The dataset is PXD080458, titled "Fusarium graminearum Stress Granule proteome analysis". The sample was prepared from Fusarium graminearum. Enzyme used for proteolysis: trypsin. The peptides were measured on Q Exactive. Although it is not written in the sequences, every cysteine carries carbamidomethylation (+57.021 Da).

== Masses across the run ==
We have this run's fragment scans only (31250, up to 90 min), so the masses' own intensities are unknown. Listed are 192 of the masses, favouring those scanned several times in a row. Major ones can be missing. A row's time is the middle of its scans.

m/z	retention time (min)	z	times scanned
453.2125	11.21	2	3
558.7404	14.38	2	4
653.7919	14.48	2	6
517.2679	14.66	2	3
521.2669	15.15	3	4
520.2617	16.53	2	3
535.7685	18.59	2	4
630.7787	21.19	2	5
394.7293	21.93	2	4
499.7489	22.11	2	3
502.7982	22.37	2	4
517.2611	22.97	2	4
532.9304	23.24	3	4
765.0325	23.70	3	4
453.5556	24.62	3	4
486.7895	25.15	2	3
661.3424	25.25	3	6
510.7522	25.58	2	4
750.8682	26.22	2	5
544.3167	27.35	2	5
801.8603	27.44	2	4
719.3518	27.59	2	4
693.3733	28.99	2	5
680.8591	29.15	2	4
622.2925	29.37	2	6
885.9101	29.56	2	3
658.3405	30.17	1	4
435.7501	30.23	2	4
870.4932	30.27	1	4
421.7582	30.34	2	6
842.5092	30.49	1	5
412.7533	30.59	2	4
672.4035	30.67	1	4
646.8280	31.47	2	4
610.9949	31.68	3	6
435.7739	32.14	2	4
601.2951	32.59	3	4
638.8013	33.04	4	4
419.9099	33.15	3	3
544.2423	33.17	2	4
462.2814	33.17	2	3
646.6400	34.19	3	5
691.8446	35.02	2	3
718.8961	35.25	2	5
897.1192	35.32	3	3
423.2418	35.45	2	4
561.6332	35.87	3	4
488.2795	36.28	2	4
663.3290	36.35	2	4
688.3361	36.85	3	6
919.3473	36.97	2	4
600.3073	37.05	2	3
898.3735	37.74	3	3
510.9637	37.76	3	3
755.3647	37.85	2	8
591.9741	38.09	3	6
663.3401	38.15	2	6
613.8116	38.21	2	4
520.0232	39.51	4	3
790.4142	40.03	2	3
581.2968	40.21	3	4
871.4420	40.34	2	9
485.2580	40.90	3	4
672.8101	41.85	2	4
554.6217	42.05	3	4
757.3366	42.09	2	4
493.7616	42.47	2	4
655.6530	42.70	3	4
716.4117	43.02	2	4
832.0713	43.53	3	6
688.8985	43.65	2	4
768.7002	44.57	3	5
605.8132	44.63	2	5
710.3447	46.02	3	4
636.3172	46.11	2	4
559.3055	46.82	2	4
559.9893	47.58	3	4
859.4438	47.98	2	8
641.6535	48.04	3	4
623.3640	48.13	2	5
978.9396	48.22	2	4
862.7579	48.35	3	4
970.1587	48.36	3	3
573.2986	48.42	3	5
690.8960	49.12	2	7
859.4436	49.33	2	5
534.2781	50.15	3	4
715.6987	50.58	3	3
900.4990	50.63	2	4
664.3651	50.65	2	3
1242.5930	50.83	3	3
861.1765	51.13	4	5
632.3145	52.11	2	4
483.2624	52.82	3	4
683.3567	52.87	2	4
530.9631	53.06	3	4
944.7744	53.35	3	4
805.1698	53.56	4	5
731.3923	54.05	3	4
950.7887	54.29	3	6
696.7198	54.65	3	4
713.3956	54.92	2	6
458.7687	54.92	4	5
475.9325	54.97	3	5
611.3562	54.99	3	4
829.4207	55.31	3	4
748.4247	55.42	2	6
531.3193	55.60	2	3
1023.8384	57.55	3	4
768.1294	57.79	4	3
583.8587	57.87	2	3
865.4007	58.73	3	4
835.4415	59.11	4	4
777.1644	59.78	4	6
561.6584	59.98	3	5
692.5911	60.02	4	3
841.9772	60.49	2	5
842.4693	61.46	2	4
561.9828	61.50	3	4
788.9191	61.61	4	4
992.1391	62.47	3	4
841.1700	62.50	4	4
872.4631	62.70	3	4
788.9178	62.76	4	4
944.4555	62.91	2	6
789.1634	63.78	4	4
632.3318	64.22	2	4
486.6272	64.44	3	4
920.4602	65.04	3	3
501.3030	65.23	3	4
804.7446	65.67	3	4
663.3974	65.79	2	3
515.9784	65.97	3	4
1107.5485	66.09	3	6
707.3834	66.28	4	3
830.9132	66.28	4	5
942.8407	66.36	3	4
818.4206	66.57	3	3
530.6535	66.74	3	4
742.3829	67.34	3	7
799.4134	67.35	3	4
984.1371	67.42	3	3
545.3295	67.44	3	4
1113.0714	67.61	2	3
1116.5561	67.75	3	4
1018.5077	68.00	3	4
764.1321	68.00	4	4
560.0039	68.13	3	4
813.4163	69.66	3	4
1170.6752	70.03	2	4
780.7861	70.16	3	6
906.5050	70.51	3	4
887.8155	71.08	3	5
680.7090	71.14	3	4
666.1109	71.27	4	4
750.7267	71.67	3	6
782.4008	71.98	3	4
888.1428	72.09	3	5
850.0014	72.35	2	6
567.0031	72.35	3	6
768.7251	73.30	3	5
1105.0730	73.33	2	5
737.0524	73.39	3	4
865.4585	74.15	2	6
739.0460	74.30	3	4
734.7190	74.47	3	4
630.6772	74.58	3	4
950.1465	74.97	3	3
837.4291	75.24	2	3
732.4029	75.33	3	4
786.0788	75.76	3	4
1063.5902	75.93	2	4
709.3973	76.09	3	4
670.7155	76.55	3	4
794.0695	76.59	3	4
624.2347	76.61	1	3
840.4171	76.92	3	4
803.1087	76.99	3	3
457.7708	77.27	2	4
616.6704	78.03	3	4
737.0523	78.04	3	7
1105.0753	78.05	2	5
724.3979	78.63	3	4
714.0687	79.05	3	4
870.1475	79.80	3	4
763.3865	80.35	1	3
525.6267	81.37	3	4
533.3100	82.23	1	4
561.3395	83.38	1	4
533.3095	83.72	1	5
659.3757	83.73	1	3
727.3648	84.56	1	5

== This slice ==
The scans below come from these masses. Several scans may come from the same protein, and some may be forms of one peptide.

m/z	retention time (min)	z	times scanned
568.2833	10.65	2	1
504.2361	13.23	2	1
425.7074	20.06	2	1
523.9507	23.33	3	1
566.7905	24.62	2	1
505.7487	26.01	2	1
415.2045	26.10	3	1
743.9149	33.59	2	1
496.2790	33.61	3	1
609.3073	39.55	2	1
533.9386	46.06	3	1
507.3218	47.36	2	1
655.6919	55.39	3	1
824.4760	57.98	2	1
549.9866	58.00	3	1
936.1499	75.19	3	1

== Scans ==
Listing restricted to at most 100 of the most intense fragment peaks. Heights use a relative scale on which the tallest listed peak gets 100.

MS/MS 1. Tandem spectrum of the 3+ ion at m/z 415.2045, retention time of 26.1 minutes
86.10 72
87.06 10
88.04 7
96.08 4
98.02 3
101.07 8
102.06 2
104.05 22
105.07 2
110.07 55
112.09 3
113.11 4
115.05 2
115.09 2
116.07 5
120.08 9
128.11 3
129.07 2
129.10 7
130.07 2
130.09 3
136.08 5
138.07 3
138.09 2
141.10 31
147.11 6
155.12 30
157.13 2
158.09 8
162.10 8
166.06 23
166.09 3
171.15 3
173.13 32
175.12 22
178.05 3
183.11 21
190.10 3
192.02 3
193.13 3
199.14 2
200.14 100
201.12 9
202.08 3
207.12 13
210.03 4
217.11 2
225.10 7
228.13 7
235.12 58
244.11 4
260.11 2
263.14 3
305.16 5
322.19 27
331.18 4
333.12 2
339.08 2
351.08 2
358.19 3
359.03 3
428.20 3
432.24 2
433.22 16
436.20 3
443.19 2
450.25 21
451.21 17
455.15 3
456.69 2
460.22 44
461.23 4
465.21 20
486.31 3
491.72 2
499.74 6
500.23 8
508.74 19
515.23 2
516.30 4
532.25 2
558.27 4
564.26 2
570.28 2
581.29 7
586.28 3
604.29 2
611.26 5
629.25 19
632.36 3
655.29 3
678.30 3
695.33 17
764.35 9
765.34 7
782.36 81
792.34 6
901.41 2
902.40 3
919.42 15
Rank 1: NIPHSNMQFR (99%)
Fragment ions: 86.10 L/I immonium, 87.06 a1+, 101.07 Q immonium, 104.05 M immonium, 110.07 H immonium, 112.09 R-NH3 immonium, 120.08 F immonium, 158.09 y1-NH3+, 175.12 y1+, 200.14 a2+, 202.08 int(SN), 207.12 int(PH-CO), 217.11 y3-NH3++, 225.10 int(HS), 228.13 b2+, 235.12 int(PH), 260.11 int(MQ), 305.16 y2-NH3+, 322.19 y2+, 333.12 int(SNM), 432.24 y3-H2O+, 433.22 y3-NH3+, 450.25 y3+, 451.21 y7-H2O++, 460.22 y7++, 499.74 y8-H2O++, 500.23 y8-NH3++, 508.74 y8++, 532.25 b5-NH3+, 564.26 y4-NH3+, 581.29 y4+, 678.30 y5-NH3+, 695.33 y5+, 764.35 y6-H2O+, 765.34 y6-NH3+, 782.36 y6+, 901.41 y7-H2O+, 902.40 y7-NH3+, 919.42 y7+

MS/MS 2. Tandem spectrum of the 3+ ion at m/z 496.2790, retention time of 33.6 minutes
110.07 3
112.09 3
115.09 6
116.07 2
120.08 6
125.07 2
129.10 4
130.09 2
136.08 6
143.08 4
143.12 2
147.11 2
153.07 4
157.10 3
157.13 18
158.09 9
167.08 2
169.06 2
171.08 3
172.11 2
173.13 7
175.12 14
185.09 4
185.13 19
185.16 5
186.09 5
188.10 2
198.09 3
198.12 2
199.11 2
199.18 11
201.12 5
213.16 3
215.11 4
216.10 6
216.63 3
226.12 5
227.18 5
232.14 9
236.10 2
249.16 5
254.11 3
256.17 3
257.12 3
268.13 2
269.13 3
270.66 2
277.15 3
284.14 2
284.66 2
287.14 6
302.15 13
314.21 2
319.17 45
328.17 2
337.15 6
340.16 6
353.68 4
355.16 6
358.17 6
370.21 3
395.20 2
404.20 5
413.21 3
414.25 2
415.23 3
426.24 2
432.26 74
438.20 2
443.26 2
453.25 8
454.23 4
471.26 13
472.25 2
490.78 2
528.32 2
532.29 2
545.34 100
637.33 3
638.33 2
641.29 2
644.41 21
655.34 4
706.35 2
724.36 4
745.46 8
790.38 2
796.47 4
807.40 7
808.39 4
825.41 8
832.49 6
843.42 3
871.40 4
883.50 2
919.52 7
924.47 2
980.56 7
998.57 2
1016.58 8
Rank 1: IAANTPSSTVIISGR (99%)
Fragment ions: 112.09 R-NH3 immonium, 115.09 int(AA-CO), 143.08 int(AA), 157.10 int(PS-CO), 157.13 a2+, 158.09 y1-NH3+, 167.08 int(PS-H2O), 173.13 int(TV-CO), 175.12 y1+, 185.09 int(PS), 185.13 b2+, 185.16 int(VI-CO), 186.09 int(AN), 188.10 int(NT-CO), 198.09 int(NT-H2O), 199.11 int(TP), 199.18 int(II-CO), 201.12 int(TV), 213.16 int(VI), 215.11 y2-NH3+, 216.10 int(NT), 216.63 y4++, 227.18 int(II), 232.14 y2+, 256.17 b3+, 257.12 int(AAN), 269.13 int(ANT-H2O), 287.14 int(ANT), 302.15 y3-NH3+, 314.21 int(TVI), 319.17 y3+, 358.17 int(AANT), 370.21 b4+, 414.25 y4-H2O+, 415.23 y4-NH3+, 432.26 y4+, 443.26 a5+, 453.25 b5-H2O+, 454.23 b5-NH3+, 471.26 b5+, 528.32 y5-NH3+, 545.34 y5+, 637.33 b7-H2O+, 644.41 y6+, 655.34 b7+, 724.36 b8-H2O+, 745.46 y7+, 825.41 b9-H2O+, 832.49 y8+, 843.42 b9+, 919.52 y9+, 924.47 b10-H2O+, 998.57 y10-H2O+, 1016.58 y10+

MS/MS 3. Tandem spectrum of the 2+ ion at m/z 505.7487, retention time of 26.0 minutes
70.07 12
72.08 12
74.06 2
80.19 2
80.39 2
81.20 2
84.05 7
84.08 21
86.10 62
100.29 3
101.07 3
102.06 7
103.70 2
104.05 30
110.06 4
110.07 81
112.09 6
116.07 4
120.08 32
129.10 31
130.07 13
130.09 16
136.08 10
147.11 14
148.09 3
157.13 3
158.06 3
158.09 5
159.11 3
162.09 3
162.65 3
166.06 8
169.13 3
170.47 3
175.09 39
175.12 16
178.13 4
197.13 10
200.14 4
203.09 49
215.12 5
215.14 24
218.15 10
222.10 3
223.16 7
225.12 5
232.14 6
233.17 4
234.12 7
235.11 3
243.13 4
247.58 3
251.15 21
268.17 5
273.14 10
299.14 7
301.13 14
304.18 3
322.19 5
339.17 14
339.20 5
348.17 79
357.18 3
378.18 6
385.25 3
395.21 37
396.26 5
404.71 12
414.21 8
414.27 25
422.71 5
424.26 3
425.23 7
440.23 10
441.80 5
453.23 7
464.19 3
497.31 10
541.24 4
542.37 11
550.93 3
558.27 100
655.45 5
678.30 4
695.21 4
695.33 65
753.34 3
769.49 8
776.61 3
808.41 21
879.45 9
Rank 1: MALHYYGR (99%)
Fragment ions: 86.10 L/I immonium, 104.05 M immonium, 110.07 H immonium, 112.09 R-NH3 immonium, 136.08 Y immonium, 158.09 y1-NH3+, 175.09 a2+, 175.12 y1+, 203.09 b2+, 215.12 y2-NH3+, 223.16 int(LH-CO), 232.14 y2+, 251.15 int(LH), 273.14 int(HY-CO), 301.13 int(HY), 322.19 int(ALH), 348.17 y5++, 378.18 y3-NH3+, 395.21 y3+, 404.71 y6++, 414.21 int(LHY), 425.23 a4+, 440.23 y7++, 453.23 b4+, 464.19 int(HYY), 541.24 y4-NH3+, 558.27 y4+, 678.30 y5-NH3+, 695.33 y5+, 808.41 y6+, 879.45 y7+
Probably co-isolated: ELNLKPVAK, 2+, precursor 506.31. Ions: 147.11 y1+, 218.15 y2+, 243.13 b2+, 357.18 b3+, 414.27 y4+, 542.37 y5+, 655.45 y6+, 769.49 y7+

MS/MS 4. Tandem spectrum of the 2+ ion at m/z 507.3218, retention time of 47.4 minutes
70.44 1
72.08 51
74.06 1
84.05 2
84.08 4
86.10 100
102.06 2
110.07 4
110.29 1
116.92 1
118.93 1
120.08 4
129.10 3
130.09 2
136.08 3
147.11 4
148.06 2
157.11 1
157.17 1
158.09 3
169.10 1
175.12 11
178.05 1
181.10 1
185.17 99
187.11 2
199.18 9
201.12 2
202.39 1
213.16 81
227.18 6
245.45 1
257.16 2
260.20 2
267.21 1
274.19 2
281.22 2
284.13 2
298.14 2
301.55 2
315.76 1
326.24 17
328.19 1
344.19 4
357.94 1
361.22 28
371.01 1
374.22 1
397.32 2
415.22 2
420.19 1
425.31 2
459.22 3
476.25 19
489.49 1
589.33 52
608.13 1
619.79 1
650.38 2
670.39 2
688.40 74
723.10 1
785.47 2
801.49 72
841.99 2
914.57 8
Rank 1: VLIVLDSVR (99%)
Fragment ions: 72.08 V immonium, 86.10 L/I immonium, 157.11 y1-H2O+, 158.09 y1-NH3+, 169.10 int(SV-H2O), 175.12 y1+, 185.17 a2+, 187.11 int(SV), 199.18 int(LI-CO), 213.16 b2+, 227.18 int(LI), 257.16 y2-NH3+, 274.19 y2+, 326.24 b3+, 328.19 int(VLD), 344.19 y3-NH3+, 361.22 y3+, 415.22 int(VLDS), 425.31 b4+, 459.22 y4-NH3+, 476.25 y4+, 589.33 y5+, 670.39 y6-H2O+, 688.40 y6+, 801.49 y7+, 914.57 y8+

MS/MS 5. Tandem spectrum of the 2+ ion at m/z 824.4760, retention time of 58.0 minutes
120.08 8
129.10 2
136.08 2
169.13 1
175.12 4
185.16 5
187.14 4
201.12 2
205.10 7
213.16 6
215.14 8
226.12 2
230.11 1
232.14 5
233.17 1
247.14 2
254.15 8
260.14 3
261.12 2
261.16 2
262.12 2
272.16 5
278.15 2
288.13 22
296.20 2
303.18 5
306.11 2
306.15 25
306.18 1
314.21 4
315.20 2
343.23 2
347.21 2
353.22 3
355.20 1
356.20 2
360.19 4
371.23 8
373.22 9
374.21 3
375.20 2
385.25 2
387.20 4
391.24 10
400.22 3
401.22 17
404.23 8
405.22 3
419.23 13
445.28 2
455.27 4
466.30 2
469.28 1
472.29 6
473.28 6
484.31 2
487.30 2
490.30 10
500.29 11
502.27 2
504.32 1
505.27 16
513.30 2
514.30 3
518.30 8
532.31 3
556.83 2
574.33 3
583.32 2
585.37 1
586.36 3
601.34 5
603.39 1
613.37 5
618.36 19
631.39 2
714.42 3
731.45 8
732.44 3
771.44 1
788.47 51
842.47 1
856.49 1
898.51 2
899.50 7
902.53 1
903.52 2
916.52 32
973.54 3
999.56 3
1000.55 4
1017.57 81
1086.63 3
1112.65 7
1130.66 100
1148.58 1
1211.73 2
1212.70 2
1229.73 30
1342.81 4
Rank 1: FGTLVLTQGILTTAGR (99%)
Fragment ions: 120.08 F immonium, 175.12 y1+, 185.16 int(LV-CO), 187.14 int(TL-CO), 205.10 b2+, 213.16 int(LV), 215.14 int(TL), 230.11 int(TQ), 232.14 y2+, 254.15 int(GTL-H2O), 272.16 int(GTL), 278.15 a3+, 288.13 b3-H2O+, 296.20 int(TLV-H2O), 303.18 y3+, 306.15 b3+, 314.21 int(TLV), 371.23 int(GTLV), 385.25 int(GILT), 387.20 y4-NH3+, 391.24 a4+, 400.22 int(LTQG), 401.22 b4-H2O+, 404.23 y4+, 419.23 b4+, 490.30 a5+, 500.29 b5-H2O+, 505.27 y5+, 518.30 b5+, 556.83 y11-H2O++, 601.34 y6-NH3+, 603.39 a6+, 613.37 b6-H2O+, 618.36 y6+, 631.39 b6+, 714.42 b7-H2O+, 731.45 y7+, 771.44 y8-NH3+, 788.47 y8+, 898.51 y9-H2O+, 899.50 b9-H2O+, 916.52 y9+, 999.56 y10-H2O+, 1000.55 y10-NH3+, 1017.57 y10+, 1112.65 y11-H2O+, 1130.66 y11+, 1212.70 y12-NH3+, 1229.73 y12+, 1342.81 y13+

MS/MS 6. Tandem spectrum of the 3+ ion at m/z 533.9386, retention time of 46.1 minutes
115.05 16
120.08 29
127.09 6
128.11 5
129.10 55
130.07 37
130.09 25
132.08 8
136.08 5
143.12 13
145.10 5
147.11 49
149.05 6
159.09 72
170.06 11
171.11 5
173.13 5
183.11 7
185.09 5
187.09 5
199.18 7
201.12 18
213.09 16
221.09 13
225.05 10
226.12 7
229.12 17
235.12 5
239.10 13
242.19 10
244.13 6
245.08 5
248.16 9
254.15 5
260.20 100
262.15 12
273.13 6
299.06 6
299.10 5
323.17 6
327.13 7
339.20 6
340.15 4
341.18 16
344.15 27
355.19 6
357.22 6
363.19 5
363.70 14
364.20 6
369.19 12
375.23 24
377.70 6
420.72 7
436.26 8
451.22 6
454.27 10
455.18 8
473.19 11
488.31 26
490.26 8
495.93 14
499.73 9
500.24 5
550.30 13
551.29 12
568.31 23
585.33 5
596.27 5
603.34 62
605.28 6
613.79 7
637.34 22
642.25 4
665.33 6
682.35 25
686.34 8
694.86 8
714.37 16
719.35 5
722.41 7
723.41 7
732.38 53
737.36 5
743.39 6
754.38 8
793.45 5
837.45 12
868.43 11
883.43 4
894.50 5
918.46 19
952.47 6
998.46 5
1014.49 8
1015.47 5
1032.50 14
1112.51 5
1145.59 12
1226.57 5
Rank 1: GGPDKLNWEDLDLK (99%)
Fragment ions: 115.05 b2+, 129.10 y1-H2O+, 130.09 y1-NH3+, 147.11 y1+, 159.09 W immonium, 185.09 int(PD-CO), 201.12 int(DL-CO), 213.09 int(PD), 229.12 int(DL), 242.19 y2-H2O+, 244.13 int(DK), 245.08 int(ED), 260.20 y2+, 327.13 b4+, 341.18 int(PDK), 344.15 int(DLD), 357.22 y3-H2O+, 375.23 y3+, 451.22 y7-NH3++, 454.27 int(PDKL), 473.19 int(EDLD), 488.31 y4+, 495.93 y12+++, 550.30 b6-H2O+, 551.29 b6-NH3+, 568.31 b6+, 585.33 y5-H2O+, 603.34 y5+, 637.34 y10++, 665.33 b7-NH3+, 682.35 b7+, 686.34 y11-NH3++, 694.86 y11++, 714.37 y6-H2O+, 732.38 y6+, 743.39 y12++, 754.38 int(PDKLNW), 868.43 b8+, 918.46 y7+, 1014.49 y8-H2O+, 1015.47 y8-NH3+, 1032.50 y8+, 1112.51 b10+, 1145.59 y9+

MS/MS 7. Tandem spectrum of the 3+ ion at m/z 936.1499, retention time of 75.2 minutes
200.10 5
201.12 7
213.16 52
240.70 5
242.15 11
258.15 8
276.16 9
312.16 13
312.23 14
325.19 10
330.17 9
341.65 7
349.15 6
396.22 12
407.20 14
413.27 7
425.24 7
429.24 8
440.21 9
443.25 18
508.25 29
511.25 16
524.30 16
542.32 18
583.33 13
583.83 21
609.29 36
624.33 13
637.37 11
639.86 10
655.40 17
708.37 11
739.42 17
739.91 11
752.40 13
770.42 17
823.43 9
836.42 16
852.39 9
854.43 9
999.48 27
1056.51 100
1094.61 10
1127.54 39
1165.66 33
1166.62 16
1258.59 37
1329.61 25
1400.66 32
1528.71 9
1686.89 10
Rank 1: VIVTEIDPINALQAAMAGYQVTTMEK (99%)
Fragment ions: 200.10 int(QA), 201.12 int(VT), 213.16 b2+, 242.15 int(LQ), 258.15 y2-H2O+, 276.16 y2+, 312.16 int(VTE-H2O), 312.23 b3+, 325.19 int(PIN), 330.17 int(VTE), 349.15 int(GYQ), 396.22 int(PINA), 407.20 y3+, 413.27 b4+, 440.21 int(DPIN), 443.25 int(IVTE), 508.25 y4+, 524.30 b5-H2O+, 542.32 b5+, 609.29 y5+, 637.37 int(PINALQ), 655.40 b6+, 708.37 y6+, 770.42 b7+, 836.42 y7+, 999.48 y8+, 1056.51 y9+, 1094.61 b10+, 1127.54 y10+, 1165.66 b11+, 1258.59 y11+, 1329.61 y12+, 1400.66 y13+, 1528.71 y14+

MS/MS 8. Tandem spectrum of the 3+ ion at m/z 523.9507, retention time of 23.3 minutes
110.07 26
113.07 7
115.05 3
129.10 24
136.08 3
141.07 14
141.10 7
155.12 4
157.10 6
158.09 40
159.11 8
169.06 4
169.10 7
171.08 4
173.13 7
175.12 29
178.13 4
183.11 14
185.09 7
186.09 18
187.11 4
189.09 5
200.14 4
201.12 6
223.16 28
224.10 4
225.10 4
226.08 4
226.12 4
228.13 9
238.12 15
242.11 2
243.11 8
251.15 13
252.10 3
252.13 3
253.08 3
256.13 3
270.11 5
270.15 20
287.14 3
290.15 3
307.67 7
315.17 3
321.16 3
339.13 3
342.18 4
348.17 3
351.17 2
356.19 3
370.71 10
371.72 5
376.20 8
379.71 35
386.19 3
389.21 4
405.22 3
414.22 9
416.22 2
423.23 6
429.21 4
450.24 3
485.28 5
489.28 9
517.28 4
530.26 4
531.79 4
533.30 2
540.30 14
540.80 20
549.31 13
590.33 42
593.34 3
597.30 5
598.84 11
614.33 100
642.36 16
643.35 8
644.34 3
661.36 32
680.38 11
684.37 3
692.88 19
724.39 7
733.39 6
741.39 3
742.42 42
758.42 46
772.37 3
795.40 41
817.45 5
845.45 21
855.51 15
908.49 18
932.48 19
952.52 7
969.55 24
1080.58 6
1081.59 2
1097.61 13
Rank 1: NATSVQNIKPQVDR (99%)
Fragment ions: 158.09 a2+, 159.11 int(SV-CO), 169.06 b2-NH3+, 169.10 int(SV-H2O), 171.08 int(TS-H2O), 175.12 y1+, 186.09 b2+, 187.11 int(SV), 189.09 int(TS), 200.14 int(VQ-CO), 226.12 int(PQ), 228.13 int(VQ), 243.11 int(QN), 270.11 b3-NH3+, 287.14 b3+, 290.15 y2+, 307.67 y5++, 315.17 int(SVQ), 342.18 int(VQN), 356.19 int(QNI), 371.72 y6++, 389.21 y3+, 416.22 int(TSVQ), 429.21 int(SVQN), 485.28 y8++, 517.28 y4+, 540.30 y9-H2O++, 540.80 y9-NH3++, 549.31 y9++, 590.33 y10-NH3++, 597.30 y5-NH3+, 598.84 y10++, 614.33 y5+, 642.36 y11++, 684.37 y12-NH3++, 692.88 y12++, 742.42 y6+, 855.51 y7+, 952.52 y8-NH3+, 969.55 y8+, 1080.58 y9-NH3+, 1097.61 y9+
Probably co-isolated: LSSPATLNSR, 2+, precursor 523.29. Ions: 201.12 b2+, 376.20 y3+, 489.28 y4+, 661.36 y6+, 758.42 y7+, 845.45 y8+, 932.48 y9+

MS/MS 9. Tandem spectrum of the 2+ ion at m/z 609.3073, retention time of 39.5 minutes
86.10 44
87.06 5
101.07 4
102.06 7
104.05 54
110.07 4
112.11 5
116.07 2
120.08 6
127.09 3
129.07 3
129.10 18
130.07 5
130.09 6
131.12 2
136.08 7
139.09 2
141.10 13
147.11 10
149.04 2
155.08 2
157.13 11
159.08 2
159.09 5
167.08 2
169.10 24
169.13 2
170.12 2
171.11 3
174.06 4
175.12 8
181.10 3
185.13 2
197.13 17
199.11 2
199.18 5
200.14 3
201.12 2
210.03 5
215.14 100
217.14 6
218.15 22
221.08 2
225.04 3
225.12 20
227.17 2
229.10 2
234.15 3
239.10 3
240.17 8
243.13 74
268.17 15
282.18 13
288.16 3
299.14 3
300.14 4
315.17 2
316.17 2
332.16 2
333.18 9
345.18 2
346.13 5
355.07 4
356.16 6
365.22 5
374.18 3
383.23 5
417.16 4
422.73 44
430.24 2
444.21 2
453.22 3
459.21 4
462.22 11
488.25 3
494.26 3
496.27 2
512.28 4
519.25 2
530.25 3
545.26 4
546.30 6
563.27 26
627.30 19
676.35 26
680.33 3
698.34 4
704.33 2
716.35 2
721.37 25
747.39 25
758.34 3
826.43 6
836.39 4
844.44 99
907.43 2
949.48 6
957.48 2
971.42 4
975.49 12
Rank 1: ELMPALTEDAK (99%)
Fragment ions: 86.10 L/I immonium, 102.06 a1+, 104.05 M immonium, 129.10 y1-H2O+, 130.09 y1-NH3+, 141.10 int(PA-CO), 147.11 y1+, 157.13 int(AL-CO), 169.10 int(PA), 185.13 int(AL), 200.14 y2-H2O+, 201.12 y2-NH3+, 215.14 a2+, 218.15 y2+, 225.12 b2-H2O+, 229.10 int(MP), 243.13 b2+, 282.18 int(PAL), 300.14 int(MPA), 315.17 y3-H2O+, 333.18 y3+, 346.13 int(TED), 356.16 b3-H2O+, 374.18 b3+, 383.23 int(PALT), 417.16 int(TEDA), 422.73 y8++, 444.21 y4-H2O+, 453.22 b4-H2O+, 459.21 int(LTED), 462.22 y4+, 488.25 y9++, 545.26 y5-H2O+, 563.27 y5+, 627.30 int(PALTED), 676.35 y6+, 747.39 y7+, 826.43 y8-H2O+, 844.44 y8+, 957.48 y9-H2O+, 975.49 y9+

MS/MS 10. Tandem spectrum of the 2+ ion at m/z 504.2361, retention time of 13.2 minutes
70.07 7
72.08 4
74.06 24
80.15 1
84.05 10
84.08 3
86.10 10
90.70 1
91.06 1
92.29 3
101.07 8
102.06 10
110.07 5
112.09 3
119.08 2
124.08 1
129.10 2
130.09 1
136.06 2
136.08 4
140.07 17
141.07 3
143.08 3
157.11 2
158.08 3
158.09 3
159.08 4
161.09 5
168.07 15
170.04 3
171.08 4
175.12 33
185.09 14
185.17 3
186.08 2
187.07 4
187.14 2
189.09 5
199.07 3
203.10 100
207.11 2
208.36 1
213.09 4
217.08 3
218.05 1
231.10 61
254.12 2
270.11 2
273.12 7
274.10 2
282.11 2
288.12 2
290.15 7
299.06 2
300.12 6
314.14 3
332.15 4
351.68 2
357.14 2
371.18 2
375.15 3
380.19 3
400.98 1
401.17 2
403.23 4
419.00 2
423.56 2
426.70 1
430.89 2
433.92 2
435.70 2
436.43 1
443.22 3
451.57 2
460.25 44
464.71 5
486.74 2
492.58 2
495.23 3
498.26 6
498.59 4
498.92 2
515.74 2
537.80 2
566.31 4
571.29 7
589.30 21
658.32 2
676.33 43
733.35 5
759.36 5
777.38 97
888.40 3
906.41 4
Rank 1: TETSEGIDR (99%)
Fragment ions: 74.06 a1+, 84.05 E-H2O immonium, 86.10 L/I immonium, 102.06 E immonium, 112.09 R-NH3 immonium, 157.11 y1-H2O+, 158.09 y1-NH3+, 159.08 int(EG-CO), 161.09 int(TS-CO), 171.08 int(TS-H2O), 175.12 y1+, 187.07 int(EG), 189.09 int(TS), 199.07 int(SE-H2O), 203.10 a2+, 213.09 b2-H2O+, 217.08 int(SE), 231.10 b2+, 273.12 y2-NH3+, 290.15 y2+, 314.14 b3-H2O+, 332.15 b3+, 375.15 int(TSEG), 380.19 y7-H2O++, 401.17 b4-H2O+, 403.23 y3+, 460.25 y4+, 495.23 prec-H2O++, 571.29 y5-H2O+, 589.30 y5+, 658.32 y6-H2O+, 676.33 y6+, 759.36 y7-H2O+, 777.38 y7+, 888.40 y8-H2O+, 906.41 y8+

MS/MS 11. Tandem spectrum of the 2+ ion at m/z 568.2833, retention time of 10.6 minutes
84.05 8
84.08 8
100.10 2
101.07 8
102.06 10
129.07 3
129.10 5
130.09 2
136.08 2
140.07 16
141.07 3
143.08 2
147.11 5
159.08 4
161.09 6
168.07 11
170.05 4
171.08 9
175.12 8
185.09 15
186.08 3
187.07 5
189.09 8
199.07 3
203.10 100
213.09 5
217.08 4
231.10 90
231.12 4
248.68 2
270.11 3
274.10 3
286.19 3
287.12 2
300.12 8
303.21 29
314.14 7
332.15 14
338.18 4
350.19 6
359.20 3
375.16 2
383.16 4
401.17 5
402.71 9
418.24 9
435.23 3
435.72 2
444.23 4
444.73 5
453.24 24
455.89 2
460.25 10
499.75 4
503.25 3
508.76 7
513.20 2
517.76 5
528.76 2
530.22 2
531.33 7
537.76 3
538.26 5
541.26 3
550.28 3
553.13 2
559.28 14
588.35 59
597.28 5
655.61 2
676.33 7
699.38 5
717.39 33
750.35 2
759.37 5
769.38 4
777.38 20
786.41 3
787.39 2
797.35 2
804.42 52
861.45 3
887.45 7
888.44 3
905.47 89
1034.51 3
Relative to scan 10, this peptide measures about 128.09 Da heavier. Recurring here: scan 10's b2+ and b3+. Moved by the same mass: scan 10's y1+ to 303.21 (y2+ here), y2+ to 418.24 (y3+ here), y3+ to 531.33 (y4+ here), y4+ to 588.35 (y5+ here), y5+ to 717.39 (y6+ here).
Rank 1: TETSEGIDRK (99%)
Fragment ions: 84.05 E-H2O immonium, 84.08 K-NH3 immonium, 102.06 E immonium, 129.10 y1-H2O+, 130.09 y1-NH3+, 147.11 y1+, 159.08 int(EG-CO), 161.09 int(TS-CO), 171.08 int(TS-H2O), 187.07 int(EG), 189.09 int(TS), 199.07 int(SE-H2O), 203.10 a2+, 213.09 b2-H2O+, 217.08 int(SE), 231.10 b2+, 274.10 int(SEG), 286.19 y2-NH3+, 303.21 y2+, 314.14 b3-H2O+, 332.15 b3+, 350.19 y6-H2O++, 359.20 y6++, 401.17 b4-H2O+, 402.71 y7++, 418.24 y3+, 444.23 y8-H2O++, 444.73 y8-H2O++ 13C, 453.24 y8++, 508.76 y9-H2O++, 517.76 y9++, 531.33 y4+, 559.28 prec-H2O++, 588.35 y5+, 699.38 y6-H2O+, 717.39 y6+, 786.41 y7-H2O+, 787.39 y7-NH3+, 804.42 y7+, 887.45 y8-H2O+, 905.47 y8+, 1034.51 y9+

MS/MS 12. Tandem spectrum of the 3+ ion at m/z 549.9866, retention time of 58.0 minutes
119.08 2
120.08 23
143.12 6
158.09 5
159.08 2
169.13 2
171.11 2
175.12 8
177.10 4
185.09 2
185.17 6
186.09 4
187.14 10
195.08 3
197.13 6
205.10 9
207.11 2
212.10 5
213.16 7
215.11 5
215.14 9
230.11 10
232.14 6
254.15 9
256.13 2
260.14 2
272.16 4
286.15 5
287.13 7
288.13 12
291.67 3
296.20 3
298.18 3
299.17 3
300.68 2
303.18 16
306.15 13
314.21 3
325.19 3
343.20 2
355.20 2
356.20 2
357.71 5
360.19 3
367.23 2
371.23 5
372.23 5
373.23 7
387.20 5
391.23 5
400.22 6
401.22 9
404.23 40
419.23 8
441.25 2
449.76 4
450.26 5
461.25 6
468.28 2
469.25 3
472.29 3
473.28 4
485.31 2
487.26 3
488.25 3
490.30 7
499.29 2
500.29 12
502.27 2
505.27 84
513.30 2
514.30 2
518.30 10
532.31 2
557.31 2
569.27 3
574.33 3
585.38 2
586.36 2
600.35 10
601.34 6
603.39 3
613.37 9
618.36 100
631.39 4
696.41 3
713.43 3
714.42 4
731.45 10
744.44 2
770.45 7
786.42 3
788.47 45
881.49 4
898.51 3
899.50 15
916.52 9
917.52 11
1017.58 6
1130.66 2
The same neutral mass as scan 5, at another charge and at about the same time. The peaks in common include that scan's y4+, y5+, y6+, y7+, y8+, y9+, y10+ and y11+.
Rank 1: FGTLVLTQGILTTAGR (99%)
Fragment ions: 120.08 F immonium, 143.12 int(GI-CO), 158.09 y1-NH3+, 159.08 int(GT), 171.11 int(GI), 175.12 y1+, 177.10 a2+, 185.17 int(LV-CO), 186.09 int(QG), 187.14 int(TL-CO), 197.13 int(TL-H2O), 205.10 b2+, 212.10 int(TQ-H2O), 213.16 int(LV), 215.11 y2-NH3+, 215.14 int(TL), 230.11 int(TQ), 232.14 y2+, 254.15 int(GTL-H2O), 272.16 int(GTL), 286.15 y3-NH3+, 287.13 int(TQG), 288.13 b3-H2O+, 296.20 int(TLV-H2O), 299.17 int(QGI), 300.68 y6-H2O++, 303.18 y3+, 306.15 b3+, 314.21 int(TLV), 325.19 int(LTQ-H2O), 343.20 int(LTQ), 357.71 y7-NH3++, 371.23 int(GTLV), 387.20 y4-NH3+, 391.23 a4+, 400.22 int(LTQG), 401.22 b4-H2O+, 404.23 y4+, 419.23 b4+, 449.76 y9-H2O++, 450.26 y9-NH3++, 487.26 y5-H2O+, 488.25 y5-NH3+, 490.30 a5+, 500.29 b5-H2O+, 505.27 y5+, 518.30 b5+, 557.31 y11-NH3++, 600.35 y6-H2O+, 601.34 y6-NH3+, 603.39 a6+, 613.37 b6-H2O+, 618.36 y6+, 631.39 b6+, 713.43 y7-H2O+, 714.42 b7-H2O+, 731.45 y7+, 770.45 y8-H2O+, 788.47 y8+, 898.51 y9-H2O+, 899.50 b9-H2O+, 916.52 y9+, 917.52 b9+, 1017.58 y10+, 1130.66 y11+

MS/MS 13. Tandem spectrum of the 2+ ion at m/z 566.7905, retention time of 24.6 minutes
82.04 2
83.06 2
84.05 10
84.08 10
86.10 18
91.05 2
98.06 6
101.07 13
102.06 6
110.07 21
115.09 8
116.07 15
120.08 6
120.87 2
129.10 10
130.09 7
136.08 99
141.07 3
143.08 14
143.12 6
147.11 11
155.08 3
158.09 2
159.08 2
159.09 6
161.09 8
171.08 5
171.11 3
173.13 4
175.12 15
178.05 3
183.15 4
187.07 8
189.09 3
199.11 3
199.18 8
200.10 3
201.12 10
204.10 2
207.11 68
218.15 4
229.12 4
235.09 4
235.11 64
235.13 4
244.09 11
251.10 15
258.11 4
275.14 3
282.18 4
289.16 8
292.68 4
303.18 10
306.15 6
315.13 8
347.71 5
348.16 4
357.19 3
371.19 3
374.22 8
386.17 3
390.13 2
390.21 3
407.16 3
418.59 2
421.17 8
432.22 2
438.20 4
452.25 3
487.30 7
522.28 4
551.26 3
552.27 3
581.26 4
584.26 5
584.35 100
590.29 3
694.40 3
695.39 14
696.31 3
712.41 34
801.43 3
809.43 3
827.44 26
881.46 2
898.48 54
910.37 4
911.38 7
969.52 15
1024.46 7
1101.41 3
Rank 1: YAADQPLAGAR (99%)
Fragment ions: 84.05 Q-NH3 immonium, 86.10 L/I immonium, 101.07 Q immonium, 115.09 int(AA-CO), 136.08 Y immonium, 143.08 int(AA), 158.09 y1-NH3+, 159.08 int(AD-CO), 175.12 y1+, 187.07 int(AD), 200.10 int(AGA), 207.11 a2+, 235.11 b2+, 244.09 int(DQ), 258.11 int(AAD), 282.18 int(PLA), 292.68 y6++, 303.18 y3+, 306.15 b3+, 315.13 int(ADQ), 357.19 y4-NH3+, 374.22 y4+, 386.17 int(AADQ), 421.17 b4+, 487.30 y5+, 584.35 y6+, 695.39 y7-NH3+, 712.41 y7+, 809.43 y8-H2O+, 827.44 y8+, 881.46 y9-NH3+, 898.48 y9+, 969.52 y10+

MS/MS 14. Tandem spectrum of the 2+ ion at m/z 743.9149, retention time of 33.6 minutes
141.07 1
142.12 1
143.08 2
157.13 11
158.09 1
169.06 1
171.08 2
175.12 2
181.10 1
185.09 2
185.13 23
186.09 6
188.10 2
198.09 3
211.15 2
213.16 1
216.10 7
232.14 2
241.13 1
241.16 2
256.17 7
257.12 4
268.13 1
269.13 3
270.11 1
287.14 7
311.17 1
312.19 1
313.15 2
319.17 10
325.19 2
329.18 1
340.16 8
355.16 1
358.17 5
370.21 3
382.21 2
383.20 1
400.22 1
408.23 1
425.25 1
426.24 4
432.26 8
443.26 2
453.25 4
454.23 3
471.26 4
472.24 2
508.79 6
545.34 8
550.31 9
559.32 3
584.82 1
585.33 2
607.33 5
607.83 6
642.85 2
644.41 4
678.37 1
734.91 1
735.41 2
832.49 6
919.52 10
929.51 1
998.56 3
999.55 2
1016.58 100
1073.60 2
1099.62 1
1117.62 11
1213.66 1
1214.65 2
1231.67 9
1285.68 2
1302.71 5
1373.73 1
Same neutral mass as scan 2, at another charge and at about the same time. The peaks in common include scan 2's y2+, y3+, y4+, y5+, y6+, y8+, y9+ and y10+.
Rank 1: IAANTPSSTVIISGR (99%)
Fragment ions: 143.08 int(AA), 157.13 a2+, 158.09 y1-NH3+, 175.12 y1+, 185.09 int(PS), 185.13 b2+, 186.09 int(AN), 188.10 int(NT-CO), 198.09 int(NT-H2O), 213.16 int(VI), 216.10 int(NT), 232.14 y2+, 256.17 b3+, 257.12 int(AAN), 269.13 int(ANT-H2O), 287.14 int(ANT), 313.15 int(NTP), 319.17 y3+, 358.17 int(AANT), 370.21 b4+, 432.26 y4+, 443.26 a5+, 453.25 b5-H2O+, 454.23 b5-NH3+, 471.26 b5+, 472.24 int(PSSTV), 508.79 y10++, 545.34 y5+, 550.31 y11-H2O++, 559.32 y11++, 585.33 int(PSSTVI), 607.33 y12-H2O++, 607.83 y12-NH3++, 642.85 y13-H2O++, 644.41 y6+, 678.37 y14-H2O++, 734.91 prec-H2O++, 735.41 prec-NH3++, 832.49 y8+, 919.52 y9+, 998.56 y10-H2O+, 999.55 y10-NH3+, 1016.58 y10+, 1099.62 y11-H2O+, 1117.62 y11+, 1213.66 y12-H2O+, 1214.65 y12-NH3+, 1231.67 y12+, 1285.68 y13-NH3+, 1302.71 y13+, 1373.73 y14+

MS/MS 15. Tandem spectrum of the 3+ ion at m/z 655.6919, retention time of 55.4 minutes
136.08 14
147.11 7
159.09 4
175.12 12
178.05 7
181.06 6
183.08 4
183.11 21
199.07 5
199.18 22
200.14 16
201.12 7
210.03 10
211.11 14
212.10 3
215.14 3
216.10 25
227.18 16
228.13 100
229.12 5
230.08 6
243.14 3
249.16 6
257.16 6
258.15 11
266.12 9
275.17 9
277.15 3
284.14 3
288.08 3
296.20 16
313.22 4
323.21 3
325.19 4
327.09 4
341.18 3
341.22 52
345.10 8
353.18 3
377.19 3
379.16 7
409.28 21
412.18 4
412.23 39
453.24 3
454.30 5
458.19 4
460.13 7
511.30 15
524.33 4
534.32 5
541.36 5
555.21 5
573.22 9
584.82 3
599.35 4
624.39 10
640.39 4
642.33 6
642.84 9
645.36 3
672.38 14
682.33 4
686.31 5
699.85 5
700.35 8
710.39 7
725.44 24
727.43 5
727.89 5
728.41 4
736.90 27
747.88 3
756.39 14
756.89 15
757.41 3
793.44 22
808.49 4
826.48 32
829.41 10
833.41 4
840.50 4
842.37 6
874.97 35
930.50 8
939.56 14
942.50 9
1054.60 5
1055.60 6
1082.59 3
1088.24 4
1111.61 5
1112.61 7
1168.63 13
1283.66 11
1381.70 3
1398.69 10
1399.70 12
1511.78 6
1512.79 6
Rank 1: LNLILDDGGDLTTLVHQK (99%)
Fragment ions: 147.11 y1+, 199.18 int(LI-CO), 200.14 a2+, 201.12 int(LD-CO), 211.11 b2-NH3+, 215.14 int(LT), 227.18 int(LI), 228.13 b2+, 229.12 int(LD), 230.08 int(DGG), 257.16 y2-H2O+, 258.15 y2-NH3+, 266.12 int(HQ), 275.17 y2+, 288.08 int(DDG), 313.22 a3+, 323.21 b3-H2O+, 341.22 b3+, 345.10 int(DDGG), 412.23 y3+, 454.30 b4+, 511.30 y4+, 584.82 y11++, 624.39 y5+, 642.33 y12++, 642.84 y12++ 13C, 699.85 y13++, 700.35 y13++ 13C, 725.44 y6+, 747.88 y14-NH3++, 756.39 y14++, 756.89 y14++ 13C, 826.48 y7+, 939.56 y8+, 1054.60 y9+, 1055.60 y9+ 13C, 1111.61 y10+, 1168.63 y11+, 1283.66 y12+, 1398.69 y13+, 1399.70 y13+ 13C, 1511.78 y14+, 1512.79 y14+ 13C

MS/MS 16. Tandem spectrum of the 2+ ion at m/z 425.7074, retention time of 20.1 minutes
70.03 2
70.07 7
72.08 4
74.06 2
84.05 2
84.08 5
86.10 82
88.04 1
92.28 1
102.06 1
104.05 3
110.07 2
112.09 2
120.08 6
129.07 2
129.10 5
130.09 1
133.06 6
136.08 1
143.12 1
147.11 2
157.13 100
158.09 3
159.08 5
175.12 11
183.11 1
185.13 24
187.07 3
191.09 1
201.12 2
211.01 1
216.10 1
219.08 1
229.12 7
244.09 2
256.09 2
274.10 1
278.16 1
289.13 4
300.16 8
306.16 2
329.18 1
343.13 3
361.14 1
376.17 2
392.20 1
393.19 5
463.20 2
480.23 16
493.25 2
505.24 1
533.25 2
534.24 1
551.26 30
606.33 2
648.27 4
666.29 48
Rank 1: ALDASSMR (99%)
Fragment ions: 86.10 L/I immonium, 88.04 D immonium, 104.05 M immonium, 112.09 R-NH3 immonium, 157.13 a2+, 158.09 y1-NH3+, 159.08 int(AS), 175.12 y1+, 185.13 b2+, 187.07 int(DA), 191.09 int(SM-CO), 201.12 int(LD-CO), 219.08 int(SM), 229.12 int(LD), 256.09 int(DAS-H2O), 274.10 int(DAS), 289.13 y2-NH3+, 300.16 b3+, 306.16 y2+, 361.14 int(DASS), 376.17 y3-NH3+, 393.19 y3+, 463.20 y4-NH3+, 480.23 y4+, 533.25 y5-H2O+, 534.24 y5-NH3+, 551.26 y5+, 648.27 y6-H2O+, 666.29 y6+

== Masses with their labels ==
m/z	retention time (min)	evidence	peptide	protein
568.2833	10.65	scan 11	TETSEGIDRK	SGNH hydrolase-type esterase domain-containing protein (A0A9N8NJ84)
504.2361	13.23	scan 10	TETSEGIDR	SGNH hydrolase-type esterase domain-containing protein (A0A9N8NJ84)
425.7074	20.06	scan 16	ALDASSMR	SGNH hydrolase-type esterase domain-containing protein (A0A9N8NJ84)
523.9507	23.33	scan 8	NATSVQNIKPQVDR	Adenosylhomocysteinase (A0A2H3H1L6)
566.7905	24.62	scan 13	YAADQPLAGAR	Adenosylhomocysteinase (A0A2H3H1L6)
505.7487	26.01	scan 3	MALHYYGR	SGNH hydrolase-type esterase domain-containing protein (A0A9N8NJ84)
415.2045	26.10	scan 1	NIPHSNMQFR	SGNH hydrolase-type esterase domain-containing protein (A0A9N8NJ84)
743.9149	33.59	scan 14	IAANTPSSTVIISGR	SGNH hydrolase-type esterase domain-containing protein (A0A9N8NJ84)
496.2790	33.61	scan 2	IAANTPSSTVIISGR	SGNH hydrolase-type esterase domain-containing protein (A0A9N8NJ84)
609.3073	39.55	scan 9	ELMPALTEDAK	SGNH hydrolase-type esterase domain-containing protein (A0A9N8NJ84)
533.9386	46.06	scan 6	GGPDKLNWEDLDLK	SGNH hydrolase-type esterase domain-containing protein (A0A9N8NJ84)
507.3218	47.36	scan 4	VLIVLDSVR	SGNH hydrolase-type esterase domain-containing protein (A0A9N8NJ84)
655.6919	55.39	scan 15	LNLILDDGGDLTTLVHQK	Adenosylhomocysteinase (A0A2H3H1L6)
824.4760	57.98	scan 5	FGTLVLTQGILTTAGR	SGNH hydrolase-type esterase domain-containing protein (A0A9N8NJ84)
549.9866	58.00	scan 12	FGTLVLTQGILTTAGR	SGNH hydrolase-type esterase domain-containing protein (A0A9N8NJ84)
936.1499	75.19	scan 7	VIVTEIDPINALQAAMAGYQVTTMEK	Adenosylhomocysteinase (A0A2H3H1L6)

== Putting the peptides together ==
- Scans 1, 2, 3, 4, 5, 6, 9, 10, 11, 12, 14 and 16: 10 peptides of SGNH hydrolase-type esterase domain-containing protein (MDCFG202_LOCUS202115, A0A9N8NJ84, Gibberella zeae). These scans cover residues 255-269, 274-291, 307-340 and 346-379 of its 512 residues.
- Scans 7, 8, 13 and 15: 4 peptides of Adenosylhomocysteinase (FUG_LOCUS472479, A0A2H3H1L6, Gibberella zeae). These scans cover residues 40-50, 128-145, 242-267 and 317-330 of its 449 residues.